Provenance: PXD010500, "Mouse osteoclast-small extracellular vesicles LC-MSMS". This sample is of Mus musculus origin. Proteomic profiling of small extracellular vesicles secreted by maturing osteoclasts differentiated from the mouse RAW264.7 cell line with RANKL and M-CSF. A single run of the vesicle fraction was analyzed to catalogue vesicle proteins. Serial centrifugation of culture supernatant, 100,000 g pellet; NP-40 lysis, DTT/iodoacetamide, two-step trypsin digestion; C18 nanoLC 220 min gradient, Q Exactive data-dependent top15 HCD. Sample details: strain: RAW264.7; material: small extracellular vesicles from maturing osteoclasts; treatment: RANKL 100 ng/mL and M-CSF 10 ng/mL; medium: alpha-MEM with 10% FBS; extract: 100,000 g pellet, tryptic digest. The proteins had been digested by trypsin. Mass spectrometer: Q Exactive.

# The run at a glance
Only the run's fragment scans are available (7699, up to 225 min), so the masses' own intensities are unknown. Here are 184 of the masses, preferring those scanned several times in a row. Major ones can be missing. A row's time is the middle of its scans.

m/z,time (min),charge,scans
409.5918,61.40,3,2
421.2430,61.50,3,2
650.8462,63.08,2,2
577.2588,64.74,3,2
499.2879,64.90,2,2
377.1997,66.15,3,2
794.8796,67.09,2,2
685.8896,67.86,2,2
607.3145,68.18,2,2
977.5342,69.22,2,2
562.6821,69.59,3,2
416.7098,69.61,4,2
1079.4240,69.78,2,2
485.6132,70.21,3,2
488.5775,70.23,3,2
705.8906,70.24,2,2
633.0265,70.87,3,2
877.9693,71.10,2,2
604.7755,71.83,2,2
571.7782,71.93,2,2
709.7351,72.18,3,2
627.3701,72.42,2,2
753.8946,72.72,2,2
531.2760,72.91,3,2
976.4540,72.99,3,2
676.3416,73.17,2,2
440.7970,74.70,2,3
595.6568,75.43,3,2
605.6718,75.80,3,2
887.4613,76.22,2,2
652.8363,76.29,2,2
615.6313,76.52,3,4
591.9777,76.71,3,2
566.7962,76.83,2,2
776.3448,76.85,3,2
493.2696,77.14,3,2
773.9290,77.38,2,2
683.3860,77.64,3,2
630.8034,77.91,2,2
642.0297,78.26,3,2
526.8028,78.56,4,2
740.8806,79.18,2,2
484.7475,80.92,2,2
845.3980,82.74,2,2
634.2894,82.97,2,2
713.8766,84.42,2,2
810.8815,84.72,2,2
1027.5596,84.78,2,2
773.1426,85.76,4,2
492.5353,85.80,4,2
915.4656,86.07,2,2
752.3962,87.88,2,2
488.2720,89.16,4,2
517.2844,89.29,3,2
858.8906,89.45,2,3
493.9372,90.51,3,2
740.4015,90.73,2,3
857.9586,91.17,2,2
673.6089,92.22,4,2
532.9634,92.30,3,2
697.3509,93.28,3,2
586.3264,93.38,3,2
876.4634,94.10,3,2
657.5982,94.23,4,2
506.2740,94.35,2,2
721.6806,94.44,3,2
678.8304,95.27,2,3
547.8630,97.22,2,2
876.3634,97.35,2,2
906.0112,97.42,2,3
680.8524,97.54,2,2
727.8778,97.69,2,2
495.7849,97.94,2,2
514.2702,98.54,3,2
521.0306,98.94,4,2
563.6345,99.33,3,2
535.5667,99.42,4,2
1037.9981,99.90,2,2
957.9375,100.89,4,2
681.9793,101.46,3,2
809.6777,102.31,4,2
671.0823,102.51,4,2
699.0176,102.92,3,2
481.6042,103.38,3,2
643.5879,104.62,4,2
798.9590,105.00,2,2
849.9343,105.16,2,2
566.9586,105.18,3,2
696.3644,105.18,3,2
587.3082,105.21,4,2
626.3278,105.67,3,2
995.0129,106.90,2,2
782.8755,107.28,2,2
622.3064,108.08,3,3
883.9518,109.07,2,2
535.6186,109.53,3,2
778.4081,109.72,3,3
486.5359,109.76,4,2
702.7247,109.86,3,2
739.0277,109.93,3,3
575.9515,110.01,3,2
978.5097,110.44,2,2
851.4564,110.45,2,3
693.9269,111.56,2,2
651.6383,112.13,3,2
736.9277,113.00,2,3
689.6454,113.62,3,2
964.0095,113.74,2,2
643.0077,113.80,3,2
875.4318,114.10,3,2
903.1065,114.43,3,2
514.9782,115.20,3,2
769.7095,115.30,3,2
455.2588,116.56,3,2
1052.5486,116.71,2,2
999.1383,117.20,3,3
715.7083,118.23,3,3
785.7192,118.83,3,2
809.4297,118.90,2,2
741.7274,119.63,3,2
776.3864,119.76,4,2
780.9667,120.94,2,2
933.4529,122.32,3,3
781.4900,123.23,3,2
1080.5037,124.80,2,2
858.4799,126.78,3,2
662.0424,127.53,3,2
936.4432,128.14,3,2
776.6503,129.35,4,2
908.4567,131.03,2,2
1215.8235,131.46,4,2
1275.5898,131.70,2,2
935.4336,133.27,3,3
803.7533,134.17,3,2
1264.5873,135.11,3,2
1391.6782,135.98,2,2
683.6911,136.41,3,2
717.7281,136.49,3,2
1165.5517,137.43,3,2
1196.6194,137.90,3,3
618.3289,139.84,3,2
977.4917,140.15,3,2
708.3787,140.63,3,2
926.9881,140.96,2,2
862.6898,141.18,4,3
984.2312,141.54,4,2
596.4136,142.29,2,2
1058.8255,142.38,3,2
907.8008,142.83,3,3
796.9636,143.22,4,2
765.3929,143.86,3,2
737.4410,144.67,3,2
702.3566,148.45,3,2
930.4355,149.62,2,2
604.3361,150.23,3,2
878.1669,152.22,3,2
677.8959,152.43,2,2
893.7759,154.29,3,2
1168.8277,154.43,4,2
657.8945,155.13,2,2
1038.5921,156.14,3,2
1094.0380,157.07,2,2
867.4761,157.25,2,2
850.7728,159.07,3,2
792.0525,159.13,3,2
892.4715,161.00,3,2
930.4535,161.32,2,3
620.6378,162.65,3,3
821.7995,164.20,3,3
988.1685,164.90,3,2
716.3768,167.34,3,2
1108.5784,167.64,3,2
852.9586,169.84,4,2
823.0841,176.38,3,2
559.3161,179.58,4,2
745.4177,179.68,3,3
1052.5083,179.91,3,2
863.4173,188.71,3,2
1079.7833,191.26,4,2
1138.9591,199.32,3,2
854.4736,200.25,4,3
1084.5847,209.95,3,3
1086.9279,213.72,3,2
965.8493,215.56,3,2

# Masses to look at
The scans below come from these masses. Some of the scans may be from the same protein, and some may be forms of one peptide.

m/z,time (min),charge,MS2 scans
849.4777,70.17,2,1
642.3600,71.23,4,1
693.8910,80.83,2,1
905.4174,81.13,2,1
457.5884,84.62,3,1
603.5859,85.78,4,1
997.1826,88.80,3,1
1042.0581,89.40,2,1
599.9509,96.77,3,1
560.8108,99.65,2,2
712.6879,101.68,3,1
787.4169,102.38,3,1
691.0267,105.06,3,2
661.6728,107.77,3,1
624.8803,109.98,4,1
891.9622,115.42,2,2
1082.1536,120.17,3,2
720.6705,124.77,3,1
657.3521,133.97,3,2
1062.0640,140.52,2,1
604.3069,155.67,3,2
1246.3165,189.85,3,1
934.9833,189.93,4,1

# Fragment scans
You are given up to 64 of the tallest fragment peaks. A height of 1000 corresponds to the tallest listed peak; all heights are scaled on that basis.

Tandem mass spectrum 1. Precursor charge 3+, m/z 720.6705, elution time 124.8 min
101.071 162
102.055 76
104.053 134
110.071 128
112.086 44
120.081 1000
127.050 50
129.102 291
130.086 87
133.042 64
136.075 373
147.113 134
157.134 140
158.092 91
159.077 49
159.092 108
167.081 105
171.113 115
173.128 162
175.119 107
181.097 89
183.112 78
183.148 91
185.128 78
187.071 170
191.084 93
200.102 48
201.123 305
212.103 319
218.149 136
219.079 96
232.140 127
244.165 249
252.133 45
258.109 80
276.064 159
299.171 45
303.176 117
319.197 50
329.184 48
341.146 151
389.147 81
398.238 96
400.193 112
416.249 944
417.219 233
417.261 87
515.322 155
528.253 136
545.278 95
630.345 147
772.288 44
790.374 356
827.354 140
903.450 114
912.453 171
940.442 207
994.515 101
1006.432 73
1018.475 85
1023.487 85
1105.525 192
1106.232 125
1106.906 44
Fragment matches:
147.113 → y_1
218.149 → y_2
319.197 → y_3
416.249 → y_4
515.322 → y_5
630.345 → y_6
790.374 → y_7
903.450 → y_8
1018.475 → y_9
1105.525 → y_10
219.079 → b_2
772.288 → b_7
129.102 → y_1-H2O
130.086 → y_1-NH3
201.123 → y_2-NH3
398.238 → y_4-H2O
191.084 → a_2
157.134 → int AL-CO
171.113 → int VA
185.128 → int AL
276.064 → int C(+57.02)D
389.147 → int DIC(+57.02)
104.053 → imm M
120.081 → imm F
133.042 → imm C(cam)
Suggested sequence: MSSFGDFVALSDIC(+57.02)DVPTAK
Confidence: 99%

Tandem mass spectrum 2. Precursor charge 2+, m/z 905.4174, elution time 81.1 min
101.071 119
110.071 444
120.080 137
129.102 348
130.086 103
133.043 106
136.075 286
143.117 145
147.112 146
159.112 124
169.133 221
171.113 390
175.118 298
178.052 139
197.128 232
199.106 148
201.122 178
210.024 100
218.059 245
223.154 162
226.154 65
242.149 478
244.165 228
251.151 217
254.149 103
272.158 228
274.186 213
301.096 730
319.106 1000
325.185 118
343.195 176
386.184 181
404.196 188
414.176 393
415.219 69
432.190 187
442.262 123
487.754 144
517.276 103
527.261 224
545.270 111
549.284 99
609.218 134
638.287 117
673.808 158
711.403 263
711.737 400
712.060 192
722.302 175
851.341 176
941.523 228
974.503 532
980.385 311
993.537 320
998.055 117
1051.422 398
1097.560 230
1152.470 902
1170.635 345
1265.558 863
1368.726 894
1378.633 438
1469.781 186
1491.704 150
Fragment matches:
175.118 → y_1
609.218 → y_4
722.302 → y_5
851.341 → y_6
980.385 → y_7
1051.422 → y_8
1152.470 → y_9
1265.558 → y_10
1378.633 → y_11
1491.704 → y_12
218.059 → b_2
319.106 → b_3
432.190 → b_4
545.270 → b_5
301.096 → b_3-H2O
414.176 → b_4-H2O
527.261 → b_5-H2O
133.043 → a_1
404.196 → a_4
517.276 → a_5
254.149 → int GTI-H2O
272.158 → int GTI
415.219 → int LTAE
Suggested sequence: C(+57.02)GTIILTAEELNC(+57.02)C(+57.02)R
Confidence: 99%

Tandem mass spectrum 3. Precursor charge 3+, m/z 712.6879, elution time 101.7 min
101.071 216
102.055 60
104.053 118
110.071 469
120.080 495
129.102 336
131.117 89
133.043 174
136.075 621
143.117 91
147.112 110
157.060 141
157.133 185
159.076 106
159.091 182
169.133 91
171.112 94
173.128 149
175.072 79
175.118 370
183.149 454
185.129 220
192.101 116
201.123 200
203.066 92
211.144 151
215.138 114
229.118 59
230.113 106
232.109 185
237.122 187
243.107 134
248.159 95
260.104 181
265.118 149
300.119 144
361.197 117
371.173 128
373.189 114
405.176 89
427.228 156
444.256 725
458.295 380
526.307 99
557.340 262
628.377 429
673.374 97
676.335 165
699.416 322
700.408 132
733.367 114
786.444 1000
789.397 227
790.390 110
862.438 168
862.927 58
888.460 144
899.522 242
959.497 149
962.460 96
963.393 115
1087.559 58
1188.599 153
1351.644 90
Fragment matches:
175.118 → y_1
361.197 → y_2
789.397 → y_6
888.460 → y_7
959.497 → y_8
1087.559 → y_9
1188.599 → y_10
676.335 → y_11²⁺
862.438 → y_14²⁺
203.066 → b_2
300.119 → b_3
175.072 → a_2
371.173 → int PIC(+57.02)
373.189 → int IC(+57.02)V
101.071 → imm Q
102.055 → imm E
133.043 → imm C(cam)
136.075 → imm Y
159.091 → imm W
Suggested sequence: SDPIC(+57.02)VLYTQAVGNKEWR
Confidence: 99%

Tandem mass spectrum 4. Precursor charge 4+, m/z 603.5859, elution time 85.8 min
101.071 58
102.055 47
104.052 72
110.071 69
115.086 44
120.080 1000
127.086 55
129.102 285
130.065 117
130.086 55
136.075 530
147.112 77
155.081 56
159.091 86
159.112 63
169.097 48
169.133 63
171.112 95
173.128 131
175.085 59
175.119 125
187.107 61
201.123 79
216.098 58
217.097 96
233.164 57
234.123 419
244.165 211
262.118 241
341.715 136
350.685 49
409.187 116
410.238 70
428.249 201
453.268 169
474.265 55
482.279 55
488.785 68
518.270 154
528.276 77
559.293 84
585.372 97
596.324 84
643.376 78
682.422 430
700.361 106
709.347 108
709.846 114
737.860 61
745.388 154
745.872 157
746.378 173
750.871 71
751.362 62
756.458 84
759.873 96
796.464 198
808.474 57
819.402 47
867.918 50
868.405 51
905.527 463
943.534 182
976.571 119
Fragment matches:
175.119 → y_1
482.279 → y_4
596.324 → y_5
808.474 → y_7
905.527 → y_8
453.268 → y_8²⁺
976.571 → y_9
201.123 → b_2
643.376 → b_6
756.458 → b_7
745.388 → b_14-NH3²⁺
173.128 → a_2
428.249 → int SVQL
101.071 → imm Q
110.071 → imm H
120.080 → imm F
136.075 → imm Y
Suggested sequence: SLKSVQLYGPTNFAPVINHVAR
Confidence: 90%

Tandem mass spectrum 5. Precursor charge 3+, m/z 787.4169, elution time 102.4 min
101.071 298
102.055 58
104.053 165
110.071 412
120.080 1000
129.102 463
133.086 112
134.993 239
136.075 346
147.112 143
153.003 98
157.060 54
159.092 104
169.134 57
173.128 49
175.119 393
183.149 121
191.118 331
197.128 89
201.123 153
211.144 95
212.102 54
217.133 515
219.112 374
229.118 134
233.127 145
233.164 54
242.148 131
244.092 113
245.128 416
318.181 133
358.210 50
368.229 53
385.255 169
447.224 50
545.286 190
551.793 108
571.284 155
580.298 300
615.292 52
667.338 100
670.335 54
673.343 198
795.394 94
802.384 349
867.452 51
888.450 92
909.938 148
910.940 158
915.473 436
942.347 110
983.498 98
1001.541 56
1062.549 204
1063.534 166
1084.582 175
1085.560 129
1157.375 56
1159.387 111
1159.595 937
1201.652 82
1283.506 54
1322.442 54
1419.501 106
Fragment matches:
175.119 → y_1
385.255 → y_3
545.286 → y_4
673.343 → y_5
802.384 → y_6
915.473 → y_7
1062.549 → y_8
1159.595 → y_9
580.298 → y_9²⁺
219.112 → b_2
318.181 → b_3
447.224 → b_4
888.450 → b_8
1001.541 → b_9
551.793 → b_10²⁺
1201.652 → b_11
368.229 → y_3-NH3
1084.582 → b_10-H2O
1085.560 → b_10-NH3
191.118 → a_2
169.134 → int VP-CO
173.128 → int TV-CO
183.149 → int PI-CO
197.128 → int VP
201.123 → int TV
211.144 → int PI
217.133 → int PF-CO
229.118 → int VE
245.128 → int PF
358.210 → int PFL
101.071 → imm Q
102.055 → imm E
120.080 → imm F
Suggested sequence: AFVEAQNKITVPFLEQC(+57.02)PIR
Confidence: 99%

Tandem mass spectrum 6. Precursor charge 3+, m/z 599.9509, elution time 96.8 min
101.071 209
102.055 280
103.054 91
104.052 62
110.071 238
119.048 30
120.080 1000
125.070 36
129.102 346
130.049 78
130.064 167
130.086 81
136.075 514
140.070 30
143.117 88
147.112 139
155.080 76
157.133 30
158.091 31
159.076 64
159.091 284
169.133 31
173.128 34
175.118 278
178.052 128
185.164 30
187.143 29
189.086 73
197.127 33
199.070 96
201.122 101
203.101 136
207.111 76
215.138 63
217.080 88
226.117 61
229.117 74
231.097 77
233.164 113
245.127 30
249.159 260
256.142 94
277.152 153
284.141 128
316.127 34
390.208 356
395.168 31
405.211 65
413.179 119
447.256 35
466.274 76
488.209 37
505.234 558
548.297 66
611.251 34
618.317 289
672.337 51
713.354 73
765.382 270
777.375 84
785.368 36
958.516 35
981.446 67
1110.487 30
Fragment matches:
175.118 → y_1
390.208 → y_3
505.234 → y_4
618.317 → y_5
765.382 → y_6
277.152 → b_2
405.211 → b_3
158.091 → y_1-NH3
488.209 → y_4-NH3
249.159 → a_2
189.086 → int ES-CO
199.070 → int ES-H2O
201.122 → int ID-CO
217.080 → int ES
226.117 → int QP
229.117 → int ID
316.127 → int WE
395.168 → int PWE-H2O
413.179 → int PWE
101.071 → imm Q
102.055 → imm E
120.080 → imm F
136.075 → imm Y
159.091 → imm W
Suggested sequence: YIQPWESEFIDSQR
Confidence: 99%

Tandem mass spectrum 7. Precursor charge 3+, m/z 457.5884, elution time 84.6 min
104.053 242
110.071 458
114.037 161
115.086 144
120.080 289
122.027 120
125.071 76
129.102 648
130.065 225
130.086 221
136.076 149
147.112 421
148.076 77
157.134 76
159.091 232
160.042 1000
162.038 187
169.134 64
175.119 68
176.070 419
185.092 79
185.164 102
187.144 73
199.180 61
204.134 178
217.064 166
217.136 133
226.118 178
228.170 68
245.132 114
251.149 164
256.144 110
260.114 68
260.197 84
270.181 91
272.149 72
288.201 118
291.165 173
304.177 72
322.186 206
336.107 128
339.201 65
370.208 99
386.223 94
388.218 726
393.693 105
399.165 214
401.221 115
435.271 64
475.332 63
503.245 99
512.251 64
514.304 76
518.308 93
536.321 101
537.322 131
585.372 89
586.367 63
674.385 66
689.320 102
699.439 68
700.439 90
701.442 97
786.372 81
Fragment matches:
147.112 → y_1
204.134 → y_2
291.165 → y_3
388.218 → y_4
503.245 → y_5
689.320 → y_6
786.372 → y_7
393.693 → y_7²⁺
228.170 → b_2
585.372 → b_5
129.102 → y_1-H2O
130.086 → y_1-NH3
370.208 → y_4-H2O
399.165 → int PWD
512.251 → int LPWD
104.053 → imm M
159.091 → imm W
Suggested sequence: VKIMLPWDPSGK
Confidence: 99%

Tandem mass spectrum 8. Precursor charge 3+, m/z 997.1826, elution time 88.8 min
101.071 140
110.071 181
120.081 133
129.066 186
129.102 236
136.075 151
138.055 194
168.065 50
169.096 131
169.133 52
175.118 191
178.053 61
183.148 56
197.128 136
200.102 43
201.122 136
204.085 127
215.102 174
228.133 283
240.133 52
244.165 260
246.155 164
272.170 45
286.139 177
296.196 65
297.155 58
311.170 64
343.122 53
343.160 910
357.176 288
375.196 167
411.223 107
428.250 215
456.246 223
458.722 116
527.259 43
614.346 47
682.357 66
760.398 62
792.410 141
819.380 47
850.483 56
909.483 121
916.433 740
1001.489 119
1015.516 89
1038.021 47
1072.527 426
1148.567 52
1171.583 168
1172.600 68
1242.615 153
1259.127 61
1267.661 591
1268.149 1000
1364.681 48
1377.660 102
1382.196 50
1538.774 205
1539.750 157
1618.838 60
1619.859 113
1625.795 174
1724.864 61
Fragment matches:
175.118 → y_1
246.155 → y_2
375.196 → y_3
819.380 → y_7
916.433 → y_8
458.722 → y_8²⁺
1015.516 → y_9
1072.527 → y_10
1171.583 → y_11
1242.615 → y_12
1538.774 → y_16
1625.795 → y_17
1724.864 → y_18
1267.661 → y_26²⁺
129.066 → b_2
228.133 → b_3
343.160 → b_4
456.246 → b_5
1619.859 → b_17
1259.127 → y_26-NH3²⁺
101.071 → a_2
428.250 → a_5
169.096 → int PA
169.133 → int VP-CO
197.128 → int VP
200.102 → int AGA
201.122 → int LS
215.102 → int VD
240.133 → int PAA
286.139 → int AVD
297.155 → int PAGA
311.170 → int PAAA
110.071 → imm H
120.081 → imm F
Suggested sequence: GAVDIPAAASFKHVSPAGAAVGVPLSEDEAR
Confidence: 99%

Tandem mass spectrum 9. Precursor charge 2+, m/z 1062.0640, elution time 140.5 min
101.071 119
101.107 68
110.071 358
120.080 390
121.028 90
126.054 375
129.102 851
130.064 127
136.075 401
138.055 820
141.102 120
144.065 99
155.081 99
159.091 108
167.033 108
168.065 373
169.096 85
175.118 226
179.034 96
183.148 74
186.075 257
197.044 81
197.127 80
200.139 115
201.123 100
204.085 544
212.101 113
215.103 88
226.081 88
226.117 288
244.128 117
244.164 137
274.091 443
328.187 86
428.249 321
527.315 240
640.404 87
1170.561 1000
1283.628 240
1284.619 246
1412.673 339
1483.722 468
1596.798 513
Fragment matches:
175.118 → y_1
1170.561 → y_9
1283.628 → y_10
1412.673 → y_11
1483.722 → y_12
1596.798 → y_13
428.249 → b_4
527.315 → b_5
640.404 → b_6
328.187 → int DVL
101.071 → imm Q
101.107 → imm K
120.080 → imm F
136.075 → imm Y
Suggested sequence: LAKDVLAEIPEQFLSYMR
Confidence: 90%

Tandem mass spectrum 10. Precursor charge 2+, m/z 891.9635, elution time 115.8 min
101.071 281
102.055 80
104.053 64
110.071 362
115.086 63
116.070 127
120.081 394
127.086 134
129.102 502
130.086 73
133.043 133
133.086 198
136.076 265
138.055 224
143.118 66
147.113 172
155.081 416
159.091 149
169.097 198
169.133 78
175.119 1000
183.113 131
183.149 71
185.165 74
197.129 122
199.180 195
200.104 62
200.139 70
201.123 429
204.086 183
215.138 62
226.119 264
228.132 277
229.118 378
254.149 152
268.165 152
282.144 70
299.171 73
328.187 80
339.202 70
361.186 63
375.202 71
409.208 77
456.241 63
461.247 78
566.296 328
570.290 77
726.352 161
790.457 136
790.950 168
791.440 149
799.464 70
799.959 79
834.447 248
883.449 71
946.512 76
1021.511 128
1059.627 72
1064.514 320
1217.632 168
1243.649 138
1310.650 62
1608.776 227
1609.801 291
Fragment matches:
175.119 → y_1
566.296 → y_4
834.447 → y_13²⁺
229.118 → b_2
328.187 → b_3
456.241 → b_4
946.512 → b_8
1217.632 → b_10
1064.514 → y_8-NH3
1310.650 → y_10-NH3
201.123 → a_2
883.449 → parent-NH3²⁺
375.202 → int VQF
101.071 → imm Q
120.081 → imm F
136.076 → imm Y
Suggested sequence: DIVQFVPFRDYIDR
Confidence: 99%

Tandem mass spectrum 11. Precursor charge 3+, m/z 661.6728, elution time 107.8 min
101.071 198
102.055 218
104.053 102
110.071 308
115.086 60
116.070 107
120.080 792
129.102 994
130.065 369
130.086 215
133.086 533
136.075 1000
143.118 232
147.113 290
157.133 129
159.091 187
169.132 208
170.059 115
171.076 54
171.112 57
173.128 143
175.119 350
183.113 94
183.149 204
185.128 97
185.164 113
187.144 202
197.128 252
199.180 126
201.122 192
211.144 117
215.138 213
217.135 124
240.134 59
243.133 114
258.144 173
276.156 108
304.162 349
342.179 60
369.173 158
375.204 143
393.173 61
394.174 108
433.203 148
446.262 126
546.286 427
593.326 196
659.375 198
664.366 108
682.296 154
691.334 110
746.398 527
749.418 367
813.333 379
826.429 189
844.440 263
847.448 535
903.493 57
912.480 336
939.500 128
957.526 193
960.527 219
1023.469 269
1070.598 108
Fragment matches:
175.119 → y_1
304.162 → y_2
433.203 → y_3
546.286 → y_4
659.375 → y_5
746.398 → y_6
847.448 → y_7
960.527 → y_8
185.128 → b_2
682.296 → b_6
813.333 → b_7
1023.469 → b_9
157.133 → a_2
102.055 → imm E
104.053 → imm M
110.071 → imm H
Suggested sequence: IAAEHC(+57.02)MPLLTSLLEER
Confidence: 99%
Apparently also in the isolation window: IKELDSGTLIYGVFAVEK (3+, m/z 661.37): y_1 147.113, y_2 276.156, y_4 446.262, y_5 593.326, y_7 749.418, b_8 844.440, y_8 912.480, b_9 957.526

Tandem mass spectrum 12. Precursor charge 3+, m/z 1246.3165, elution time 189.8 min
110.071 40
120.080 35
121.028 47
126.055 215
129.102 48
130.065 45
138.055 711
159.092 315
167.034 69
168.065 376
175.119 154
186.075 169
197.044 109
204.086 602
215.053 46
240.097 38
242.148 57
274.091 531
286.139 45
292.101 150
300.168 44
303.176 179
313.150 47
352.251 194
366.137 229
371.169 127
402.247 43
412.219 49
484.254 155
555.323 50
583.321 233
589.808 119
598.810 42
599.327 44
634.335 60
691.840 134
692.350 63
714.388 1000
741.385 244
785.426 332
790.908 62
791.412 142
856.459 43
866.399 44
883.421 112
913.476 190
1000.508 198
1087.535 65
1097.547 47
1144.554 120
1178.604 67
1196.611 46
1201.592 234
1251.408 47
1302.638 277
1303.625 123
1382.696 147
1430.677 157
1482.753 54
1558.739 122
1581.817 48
Fragment matches:
175.119 → y_1
303.176 → y_2
402.247 → y_3
714.388 → y_6
785.426 → y_7
856.459 → y_8
913.476 → y_9
1000.508 → y_10
1087.535 → y_11
1144.554 → y_12
1201.592 → y_13
1302.638 → y_14
1430.677 → y_15
1558.739 → y_16
371.169 → b_3
484.254 → b_4
583.321 → b_5
883.421 → b_8
1097.547 → b_10
1196.611 → b_11
1382.696 → b_13
599.327 → y_5-H2O
300.168 → y_5-H2O²⁺
866.399 → b_8-NH3
1178.604 → b_11-H2O
555.323 → a_5
242.148 → int LQ
286.139 → int VAD
313.150 → int PTN
412.219 → int PTNV
159.092 → imm W
Suggested sequence: SPWLVGNELTVADVVLWSVLQQTGGSSGAAPTNVQR
Confidence: 99%

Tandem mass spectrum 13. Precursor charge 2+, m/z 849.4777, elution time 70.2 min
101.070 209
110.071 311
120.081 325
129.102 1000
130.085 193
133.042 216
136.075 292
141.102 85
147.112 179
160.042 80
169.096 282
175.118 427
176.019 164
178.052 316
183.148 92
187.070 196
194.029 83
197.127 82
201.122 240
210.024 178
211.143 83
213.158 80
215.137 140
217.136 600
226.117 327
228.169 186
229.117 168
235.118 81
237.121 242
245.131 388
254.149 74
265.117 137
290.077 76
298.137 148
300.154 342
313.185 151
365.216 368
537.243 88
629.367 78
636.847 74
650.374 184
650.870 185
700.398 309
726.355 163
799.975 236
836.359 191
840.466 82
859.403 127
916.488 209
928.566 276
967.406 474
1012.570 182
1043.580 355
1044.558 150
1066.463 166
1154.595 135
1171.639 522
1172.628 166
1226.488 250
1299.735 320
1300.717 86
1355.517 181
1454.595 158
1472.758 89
Fragment matches:
175.118 → y_1
629.367 → y_5
928.566 → y_8
1043.580 → y_9
1171.639 → y_10
1299.735 → y_11
650.374 → y_11²⁺
187.070 → b_2
300.154 → b_3
1154.595 → y_10-NH3
840.466 → parent-H2O²⁺
101.070 → imm Q
650.870 → y_11²⁺ iso1
Suggested sequence: EGIVKQDSLVINLNR
Confidence: 99%

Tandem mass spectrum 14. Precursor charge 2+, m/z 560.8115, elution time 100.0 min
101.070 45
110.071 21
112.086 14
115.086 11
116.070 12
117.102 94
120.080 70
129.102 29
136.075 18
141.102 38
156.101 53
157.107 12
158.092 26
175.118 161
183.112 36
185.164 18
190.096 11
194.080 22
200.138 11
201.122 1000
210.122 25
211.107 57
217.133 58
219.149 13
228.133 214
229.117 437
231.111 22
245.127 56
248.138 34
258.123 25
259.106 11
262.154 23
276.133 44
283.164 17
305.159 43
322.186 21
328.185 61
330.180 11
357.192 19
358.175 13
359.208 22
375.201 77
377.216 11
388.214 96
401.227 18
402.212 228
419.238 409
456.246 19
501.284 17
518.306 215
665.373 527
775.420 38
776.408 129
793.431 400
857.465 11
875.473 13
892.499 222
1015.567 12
Compared with scan 10, the neutral mass is about 662.30 Da lighter. Shared peaks include scan 10's b_2, b_3, b_4 and y_1.
Fragment matches:
175.118 → y_1
322.186 → y_2
419.238 → y_3
518.306 → y_4
665.373 → y_5
793.431 → y_6
892.499 → y_7
229.117 → b_2
328.185 → b_3
456.246 → b_4
157.107 → y_1-H2O
158.092 → y_1-NH3
305.159 → y_2-NH3
401.227 → y_3-H2O
402.212 → y_3-NH3
501.284 → y_4-NH3
776.408 → y_6-NH3
875.473 → y_7-NH3
211.107 → b_2-H2O
201.122 → a_2
200.138 → int VQ-CO
217.133 → int PF-CO
228.133 → int VQ
245.127 → int PF
248.138 → int QF-CO
276.133 → int QF
375.201 → int VQF
101.070 → imm Q
112.086 → imm R-NH3
120.080 → imm F
Suggested sequence: DIVQFVPFR
Confidence: 99%

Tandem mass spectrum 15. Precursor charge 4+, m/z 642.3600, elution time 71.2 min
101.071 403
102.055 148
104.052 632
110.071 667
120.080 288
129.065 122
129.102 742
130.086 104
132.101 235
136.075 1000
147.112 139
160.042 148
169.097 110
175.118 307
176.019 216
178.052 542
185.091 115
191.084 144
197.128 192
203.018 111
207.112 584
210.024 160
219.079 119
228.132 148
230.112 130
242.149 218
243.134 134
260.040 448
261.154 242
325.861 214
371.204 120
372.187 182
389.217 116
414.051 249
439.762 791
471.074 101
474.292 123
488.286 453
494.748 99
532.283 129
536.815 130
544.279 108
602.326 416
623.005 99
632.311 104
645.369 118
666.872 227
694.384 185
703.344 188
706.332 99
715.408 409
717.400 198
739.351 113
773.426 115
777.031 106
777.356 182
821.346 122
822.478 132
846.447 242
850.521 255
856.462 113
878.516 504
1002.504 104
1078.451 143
Fragment matches:
132.101 → y_1
878.516 → b_9
439.762 → b_9²⁺
488.286 → b_10²⁺
325.861 → b_10³⁺
536.815 → b_11²⁺
666.872 → b_13²⁺
717.400 → b_14²⁺
242.149 → y_2-H2O
243.134 → y_2-NH3
856.462 → b_17-NH3²⁺
850.521 → a_9
532.283 → int PPTHV
645.369 → int PPTHVL
101.071 → imm Q
110.071 → imm H
136.075 → imm Y
Suggested sequence: ARGIKPSPAPPPYTPPTHVLQTQI
Confidence: 90%

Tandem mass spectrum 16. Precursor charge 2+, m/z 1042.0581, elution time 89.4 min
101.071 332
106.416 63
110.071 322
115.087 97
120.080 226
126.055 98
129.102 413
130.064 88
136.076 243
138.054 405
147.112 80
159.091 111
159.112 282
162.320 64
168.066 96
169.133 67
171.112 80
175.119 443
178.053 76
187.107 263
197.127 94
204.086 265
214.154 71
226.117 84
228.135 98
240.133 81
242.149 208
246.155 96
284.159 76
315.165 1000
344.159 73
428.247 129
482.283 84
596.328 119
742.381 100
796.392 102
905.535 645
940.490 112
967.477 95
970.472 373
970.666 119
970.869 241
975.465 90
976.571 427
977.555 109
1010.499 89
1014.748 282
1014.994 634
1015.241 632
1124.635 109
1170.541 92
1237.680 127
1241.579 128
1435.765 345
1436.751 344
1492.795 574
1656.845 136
Relative to scan 4, the neutral mass is about 328.21 Da lighter. Recurring here: that scan's y_1, y_4, y_5, y_8 and y_9. Shifted by that mass: scan 4's b_6 to 315.165 (b_3 here), b_7 to 428.247 (b_4 here).
Fragment matches:
175.119 → y_1
246.155 → y_2
482.283 → y_4
596.328 → y_5
905.535 → y_8
976.571 → y_9
1237.680 → y_11
1435.765 → y_13
1492.795 → y_14
187.107 → b_2
315.165 → b_3
428.247 → b_4
940.490 → y_17-NH3²⁺
159.112 → a_2
169.133 → int PV-CO
171.112 → int VA
197.127 → int PV
214.154 → int QL-CO
228.135 → int VQ
242.149 → int QL
101.071 → imm Q
110.071 → imm H
120.080 → imm F
136.076 → imm Y
Suggested sequence: SVQLYGPTNFAPVINHVAR
Confidence: 99%

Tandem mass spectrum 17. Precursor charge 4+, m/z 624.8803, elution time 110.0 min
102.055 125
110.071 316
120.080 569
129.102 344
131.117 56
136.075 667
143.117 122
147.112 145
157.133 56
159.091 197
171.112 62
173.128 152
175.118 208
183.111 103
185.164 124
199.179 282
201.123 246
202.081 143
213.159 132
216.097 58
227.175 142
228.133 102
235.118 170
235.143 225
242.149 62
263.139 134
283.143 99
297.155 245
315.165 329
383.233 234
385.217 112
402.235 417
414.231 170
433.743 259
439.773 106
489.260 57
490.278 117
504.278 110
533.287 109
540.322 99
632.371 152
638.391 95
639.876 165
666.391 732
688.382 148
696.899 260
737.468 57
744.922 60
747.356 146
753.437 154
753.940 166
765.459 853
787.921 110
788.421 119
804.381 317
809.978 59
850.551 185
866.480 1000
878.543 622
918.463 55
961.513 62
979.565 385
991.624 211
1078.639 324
Fragment matches:
175.118 → y_1
504.278 → y_4
632.371 → y_5
385.217 → y_6²⁺
866.480 → y_7
433.743 → y_7²⁺
979.565 → y_8
1078.639 → y_9
639.876 → y_11²⁺
696.899 → y_12²⁺
753.437 → y_13²⁺
809.978 → y_14²⁺
540.322 → y_14³⁺
666.391 → b_6
765.459 → b_7
383.233 → b_7²⁺
878.543 → b_8
439.773 → b_8²⁺
991.624 → b_9
688.382 → y_12-NH3²⁺
744.922 → y_13-NH3²⁺
120.080 → b_2-NH3²⁺
638.391 → a_6
737.468 → a_7
850.551 → a_8
173.128 → int SI-CO
183.111 → int SI-H2O
185.164 → int VL-CO
199.179 → int LI-CO
201.123 → int SI
202.081 → int NS
213.159 → int VL
227.175 → int LI
228.133 → int LN
235.118 → int PH
297.155 → int LNS-H2O
315.165 → int LNS
414.231 → int NSIV
102.055 → imm E
110.071 → imm H
753.940 → y_13²⁺ iso1
Suggested sequence: VRIPAEVLILNSIVLPHKELSR
Confidence: 99%

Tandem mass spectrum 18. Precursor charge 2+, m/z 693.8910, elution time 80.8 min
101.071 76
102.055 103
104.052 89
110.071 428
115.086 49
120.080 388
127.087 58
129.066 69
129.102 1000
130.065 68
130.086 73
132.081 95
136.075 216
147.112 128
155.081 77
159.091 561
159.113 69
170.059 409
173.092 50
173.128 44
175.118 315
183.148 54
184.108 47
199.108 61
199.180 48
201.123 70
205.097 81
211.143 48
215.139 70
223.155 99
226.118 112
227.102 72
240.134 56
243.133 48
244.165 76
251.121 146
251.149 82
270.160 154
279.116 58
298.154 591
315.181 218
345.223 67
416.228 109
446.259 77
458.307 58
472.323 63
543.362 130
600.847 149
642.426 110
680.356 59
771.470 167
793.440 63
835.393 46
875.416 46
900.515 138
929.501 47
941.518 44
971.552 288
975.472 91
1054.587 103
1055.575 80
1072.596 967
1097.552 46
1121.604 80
Fragment matches:
175.118 → y_1
472.323 → y_4
543.362 → y_5
642.426 → y_6
771.470 → y_7
900.515 → y_8
971.552 → y_9
1072.596 → y_10
600.847 → y_11²⁺
315.181 → b_2
416.228 → b_3
1054.587 → y_10-H2O
1055.575 → y_10-NH3
298.154 → b_2-NH3
155.081 → int TA-H2O
173.092 → int TA
102.055 → imm E
159.091 → imm W
Suggested sequence: WKTAEEVAALIR
Confidence: 99%

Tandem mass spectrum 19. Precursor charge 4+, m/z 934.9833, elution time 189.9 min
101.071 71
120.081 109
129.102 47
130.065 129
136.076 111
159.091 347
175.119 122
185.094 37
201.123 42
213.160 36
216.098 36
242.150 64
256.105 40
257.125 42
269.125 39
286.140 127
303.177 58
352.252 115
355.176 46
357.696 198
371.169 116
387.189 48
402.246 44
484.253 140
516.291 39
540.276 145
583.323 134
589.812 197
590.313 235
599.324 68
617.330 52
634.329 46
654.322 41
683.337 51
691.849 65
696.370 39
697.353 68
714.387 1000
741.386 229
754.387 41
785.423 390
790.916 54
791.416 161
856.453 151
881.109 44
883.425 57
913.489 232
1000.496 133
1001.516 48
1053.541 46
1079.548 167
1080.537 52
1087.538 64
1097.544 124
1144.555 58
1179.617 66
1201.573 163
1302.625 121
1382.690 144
The same neutral mass as scan 12, in a different charge state and at about the same time. Recurring here: scan 12's y_6, y_7, y_8, y_9, y_11, y_12, y_13 and y_14.
Fragment matches:
175.119 → y_1
303.177 → y_2
402.246 → y_3
516.291 → y_4
617.330 → y_5
714.387 → y_6
357.696 → y_6²⁺
785.423 → y_7
856.453 → y_8
913.489 → y_9
1087.538 → y_11
1144.555 → y_12
1201.573 → y_13
1302.625 → y_14
185.094 → b_2
371.169 → b_3
484.253 → b_4
583.323 → b_5
754.387 → b_7
883.425 → b_8
1097.544 → b_10
1382.690 → b_13
599.324 → y_5-H2O
696.370 → y_6-H2O
697.353 → y_6-NH3
1079.548 → b_10-H2O
1080.537 → b_10-NH3
1179.617 → b_11-NH3
201.123 → int TV
213.160 → int LV
216.098 → int TN
242.150 → int LQ
257.125 → int QQ
286.140 → int VAD
540.276 → int PTNVQ
101.071 → imm Q
159.091 → imm W
Suggested sequence: SPWLVGNELTVADVVLWSVLQQTGGSSGAAPTNVQR
Confidence: 99%

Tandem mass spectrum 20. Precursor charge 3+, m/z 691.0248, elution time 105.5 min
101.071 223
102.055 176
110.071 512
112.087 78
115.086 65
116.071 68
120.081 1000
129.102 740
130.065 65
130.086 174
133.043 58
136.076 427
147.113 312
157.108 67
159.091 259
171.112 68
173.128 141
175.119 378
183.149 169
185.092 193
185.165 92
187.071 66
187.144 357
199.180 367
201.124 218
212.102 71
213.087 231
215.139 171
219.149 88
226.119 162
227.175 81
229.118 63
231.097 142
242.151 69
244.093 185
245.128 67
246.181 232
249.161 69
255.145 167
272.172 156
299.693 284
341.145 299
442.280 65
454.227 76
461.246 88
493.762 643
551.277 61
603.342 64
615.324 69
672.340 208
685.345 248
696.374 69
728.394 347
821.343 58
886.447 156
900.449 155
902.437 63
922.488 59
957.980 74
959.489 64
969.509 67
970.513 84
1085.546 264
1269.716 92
Fragment matches:
175.119 → y_1
272.172 → y_2
442.280 → y_4
299.693 → y_5²⁺
493.762 → y_8²⁺
551.277 → y_9²⁺
672.340 → y_11²⁺
957.980 → y_16²⁺
728.394 → b_6
970.513 → b_8
1085.546 → b_9
900.449 → b_15²⁺
157.108 → y_1-H2O
255.145 → y_2-NH3
696.374 → y_6-NH3
685.345 → parent-NH3³⁺
102.055 → imm E
112.087 → imm R-NH3
159.091 → imm W
Suggested sequence: RLTLEDLEDSWDRGIPR
Confidence: 99%

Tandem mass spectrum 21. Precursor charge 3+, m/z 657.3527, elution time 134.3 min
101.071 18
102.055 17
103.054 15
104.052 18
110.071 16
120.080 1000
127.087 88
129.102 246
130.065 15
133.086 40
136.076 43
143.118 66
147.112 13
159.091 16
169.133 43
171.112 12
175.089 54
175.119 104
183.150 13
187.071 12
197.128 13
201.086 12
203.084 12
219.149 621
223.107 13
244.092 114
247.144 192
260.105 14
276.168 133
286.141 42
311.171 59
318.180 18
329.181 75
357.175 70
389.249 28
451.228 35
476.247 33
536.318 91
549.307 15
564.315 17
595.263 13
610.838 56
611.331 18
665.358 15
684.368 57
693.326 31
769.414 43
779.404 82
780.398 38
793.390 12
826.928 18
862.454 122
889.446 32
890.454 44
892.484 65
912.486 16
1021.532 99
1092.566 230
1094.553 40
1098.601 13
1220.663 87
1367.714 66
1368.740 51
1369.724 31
Fragment matches:
175.119 → y_1
276.168 → y_2
389.249 → y_3
536.318 → y_4
665.358 → y_5
779.404 → y_6
892.484 → y_7
1021.532 → y_8
1092.566 → y_9
1220.663 → y_10
610.838 → y_10²⁺
1367.714 → y_11
684.368 → y_11²⁺
769.414 → y_13²⁺
826.928 → y_14²⁺
862.454 → y_15²⁺
247.144 → b_2
318.180 → b_3
889.446 → b_16-H2O²⁺
219.149 → a_2
143.118 → int VA-CO
171.112 → int VA
187.071 → int AD
201.086 → int AE
244.092 → int NE
286.141 → int VAD
311.171 → int KAE-H2O
329.181 → int KAE
357.175 → int ELN
476.247 → int FKAE
102.055 → imm E
120.080 → imm F
Suggested sequence: FVADGIFKAELNEFLTR
Confidence: 99%

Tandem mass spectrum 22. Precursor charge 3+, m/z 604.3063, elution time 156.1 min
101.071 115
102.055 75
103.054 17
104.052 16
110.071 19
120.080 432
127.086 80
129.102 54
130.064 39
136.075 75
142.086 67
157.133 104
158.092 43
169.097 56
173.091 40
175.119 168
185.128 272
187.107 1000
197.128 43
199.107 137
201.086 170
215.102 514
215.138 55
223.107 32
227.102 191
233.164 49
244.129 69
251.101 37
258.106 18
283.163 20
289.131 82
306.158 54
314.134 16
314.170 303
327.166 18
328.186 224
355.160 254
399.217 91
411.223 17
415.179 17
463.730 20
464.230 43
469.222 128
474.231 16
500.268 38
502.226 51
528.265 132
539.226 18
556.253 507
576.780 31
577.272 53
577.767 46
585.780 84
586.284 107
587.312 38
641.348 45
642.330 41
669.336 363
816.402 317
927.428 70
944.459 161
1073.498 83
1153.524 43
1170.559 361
Relative to scan 9, this peptide measures about 312.22 Da lighter. Shared peaks include scan 9's y_1 and y_9. Moved by the same mass: scan 9's b_5 to 215.102 (b_2 here), b_6 to 328.186 (b_3 here).
Fragment matches:
175.119 → y_1
306.158 → y_2
469.222 → y_3
556.253 → y_4
669.336 → y_5
816.402 → y_6
944.459 → y_7
1073.498 → y_8
1170.559 → y_9
585.780 → y_9²⁺
642.330 → y_10²⁺
215.102 → b_2
328.186 → b_3
399.217 → b_4
528.265 → b_5
641.348 → b_6
158.092 → y_1-NH3
289.131 → y_2-NH3
539.226 → y_4-NH3
927.428 → y_7-NH3
463.730 → y_7-H2O²⁺
1153.524 → y_9-NH3
576.780 → y_9-H2O²⁺
577.272 → y_9-NH3²⁺
187.107 → a_2
500.268 → a_5
157.133 → int LA-CO
173.091 → int AE-CO
185.128 → int LA
199.107 → int PE-CO
201.086 → int AE
223.107 → int SY-CO
227.102 → int PE
251.101 → int SY
258.106 → int EQ
314.170 → int LAE
355.160 → int PEQ
411.223 → int AEIP
502.226 → int PEQF
101.071 → imm Q
102.055 → imm E
104.052 → imm M
120.080 → imm F
136.075 → imm Y
586.284 → y_9²⁺ iso1
Suggested sequence: DVLAEIPEQFLSYMR
Confidence: 99%

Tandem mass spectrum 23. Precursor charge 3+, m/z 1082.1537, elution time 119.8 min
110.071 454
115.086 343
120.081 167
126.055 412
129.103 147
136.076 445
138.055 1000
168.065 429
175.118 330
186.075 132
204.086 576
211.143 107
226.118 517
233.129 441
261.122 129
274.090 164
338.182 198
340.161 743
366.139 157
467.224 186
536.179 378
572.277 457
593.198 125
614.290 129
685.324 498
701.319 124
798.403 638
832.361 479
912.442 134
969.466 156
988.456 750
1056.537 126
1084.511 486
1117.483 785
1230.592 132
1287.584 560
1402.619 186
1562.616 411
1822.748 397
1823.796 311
Fragment matches:
175.118 → y_1
572.277 → y_4
701.319 → y_5
832.361 → y_6
988.456 → y_8
1117.483 → y_9
1230.592 → y_10
1287.584 → y_11
1402.619 → y_12
1822.748 → y_15
338.182 → b_3
467.224 → b_4
614.290 → b_5
685.324 → b_6
798.403 → b_7
912.442 → b_8
969.466 → b_9
226.118 → int PQ
233.129 → int PY-CO
261.122 → int PY
340.161 → int NPQ
536.179 → int PYC(+57.02)D
593.198 → int PYC(+57.02)DG
110.071 → imm H
120.081 → imm F
136.076 → imm Y
Suggested sequence: ISHEFALNGNPQNPYC(+57.02)DGIEGVMEAYYR
Confidence: 99%

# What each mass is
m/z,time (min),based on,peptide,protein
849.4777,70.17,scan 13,EGIVKQDSLVINLNR,Supt16h
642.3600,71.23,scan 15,ARGIKPSPAPPPYTPPTHVLQTQI,Cpne8
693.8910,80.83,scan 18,WKTAEEVAALIR,Prpf8
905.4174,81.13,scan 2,C(+57.02)GTIILTAEELNC(+57.02)C(+57.02)R,Cpne8
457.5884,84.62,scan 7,VKIMLPWDPSGK,Rps3
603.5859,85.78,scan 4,SLKSVQLYGPTNFAPVINHVAR,Cpne8
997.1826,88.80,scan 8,GAVDIPAAASFKHVSPAGAAVGVPLSEDEAR,Atic
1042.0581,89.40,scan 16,SVQLYGPTNFAPVINHVAR,Cpne8
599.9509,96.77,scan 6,YIQPWESEFIDSQR,Prpf8
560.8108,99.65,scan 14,DIVQFVPFR,Cpne8 (or a close relative)
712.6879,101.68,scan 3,SDPIC(+57.02)VLYTQAVGNKEWR,Cpne8
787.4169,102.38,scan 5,AFVEAQNKITVPFLEQC(+57.02)PIR,Prep
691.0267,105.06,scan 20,RLTLEDLEDSWDRGIPR,Prpf8
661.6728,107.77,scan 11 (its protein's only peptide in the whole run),IAAEHC(+57.02)MPLLTSLLEER,Xpo4 (rests on one peptide)
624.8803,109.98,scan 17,VRIPAEVLILNSIVLPHKELSR,Gmppa
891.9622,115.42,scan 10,DIVQFVPFRDYIDR,Cpne8
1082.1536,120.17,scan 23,ISHEFALNGNPQNPYC(+57.02)DGIEGVMEAYYR,Cpne8
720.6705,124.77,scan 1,MSSFGDFVALSDIC(+57.02)DVPTAK,Atic
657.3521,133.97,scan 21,FVADGIFKAELNEFLTR,Rps3
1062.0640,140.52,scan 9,LAKDVLAEIPEQFLSYMR,Cpne8
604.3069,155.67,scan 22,DVLAEIPEQFLSYMR,Cpne8
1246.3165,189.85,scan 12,SPWLVGNELTVADVVLWSVLQQTGGSSGAAPTNVQR,Aimp2
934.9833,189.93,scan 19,SPWLVGNELTVADVVLWSVLQQTGGSSGAAPTNVQR,Aimp2

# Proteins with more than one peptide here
- Scans 1 and 8: 2 peptides of Bifunctional purine biosynthesis protein ATIC (Atic, Q9CWJ9). These scans cover residues 255-285 and 312-331 of its 592 residues.
- Scans 2, 3, 4, 9, 10, 14, 15, 16, 22 and 23: 10 peptides of Copine-8 (Cpne8, Q9DC53). These scans cover residues 57-74, 156-170, 388-437, 512-525 and 536-577 of its 577 residues. 1 of the peptides could also come from a close relative.
- Scans 6, 18 and 20: 3 peptides of Pre-mRNA-processing-splicing factor 8 (Prpf8, Q99PV0). These scans cover residues 1371-1384, 1402-1418 and 1839-1850 of its 2335 residues.
- Scans 7 and 21: 2 peptides of Small ribosomal subunit protein uS3 (Rps3, P62908). These scans cover residues 11-27 and 186-197 of its 243 residues.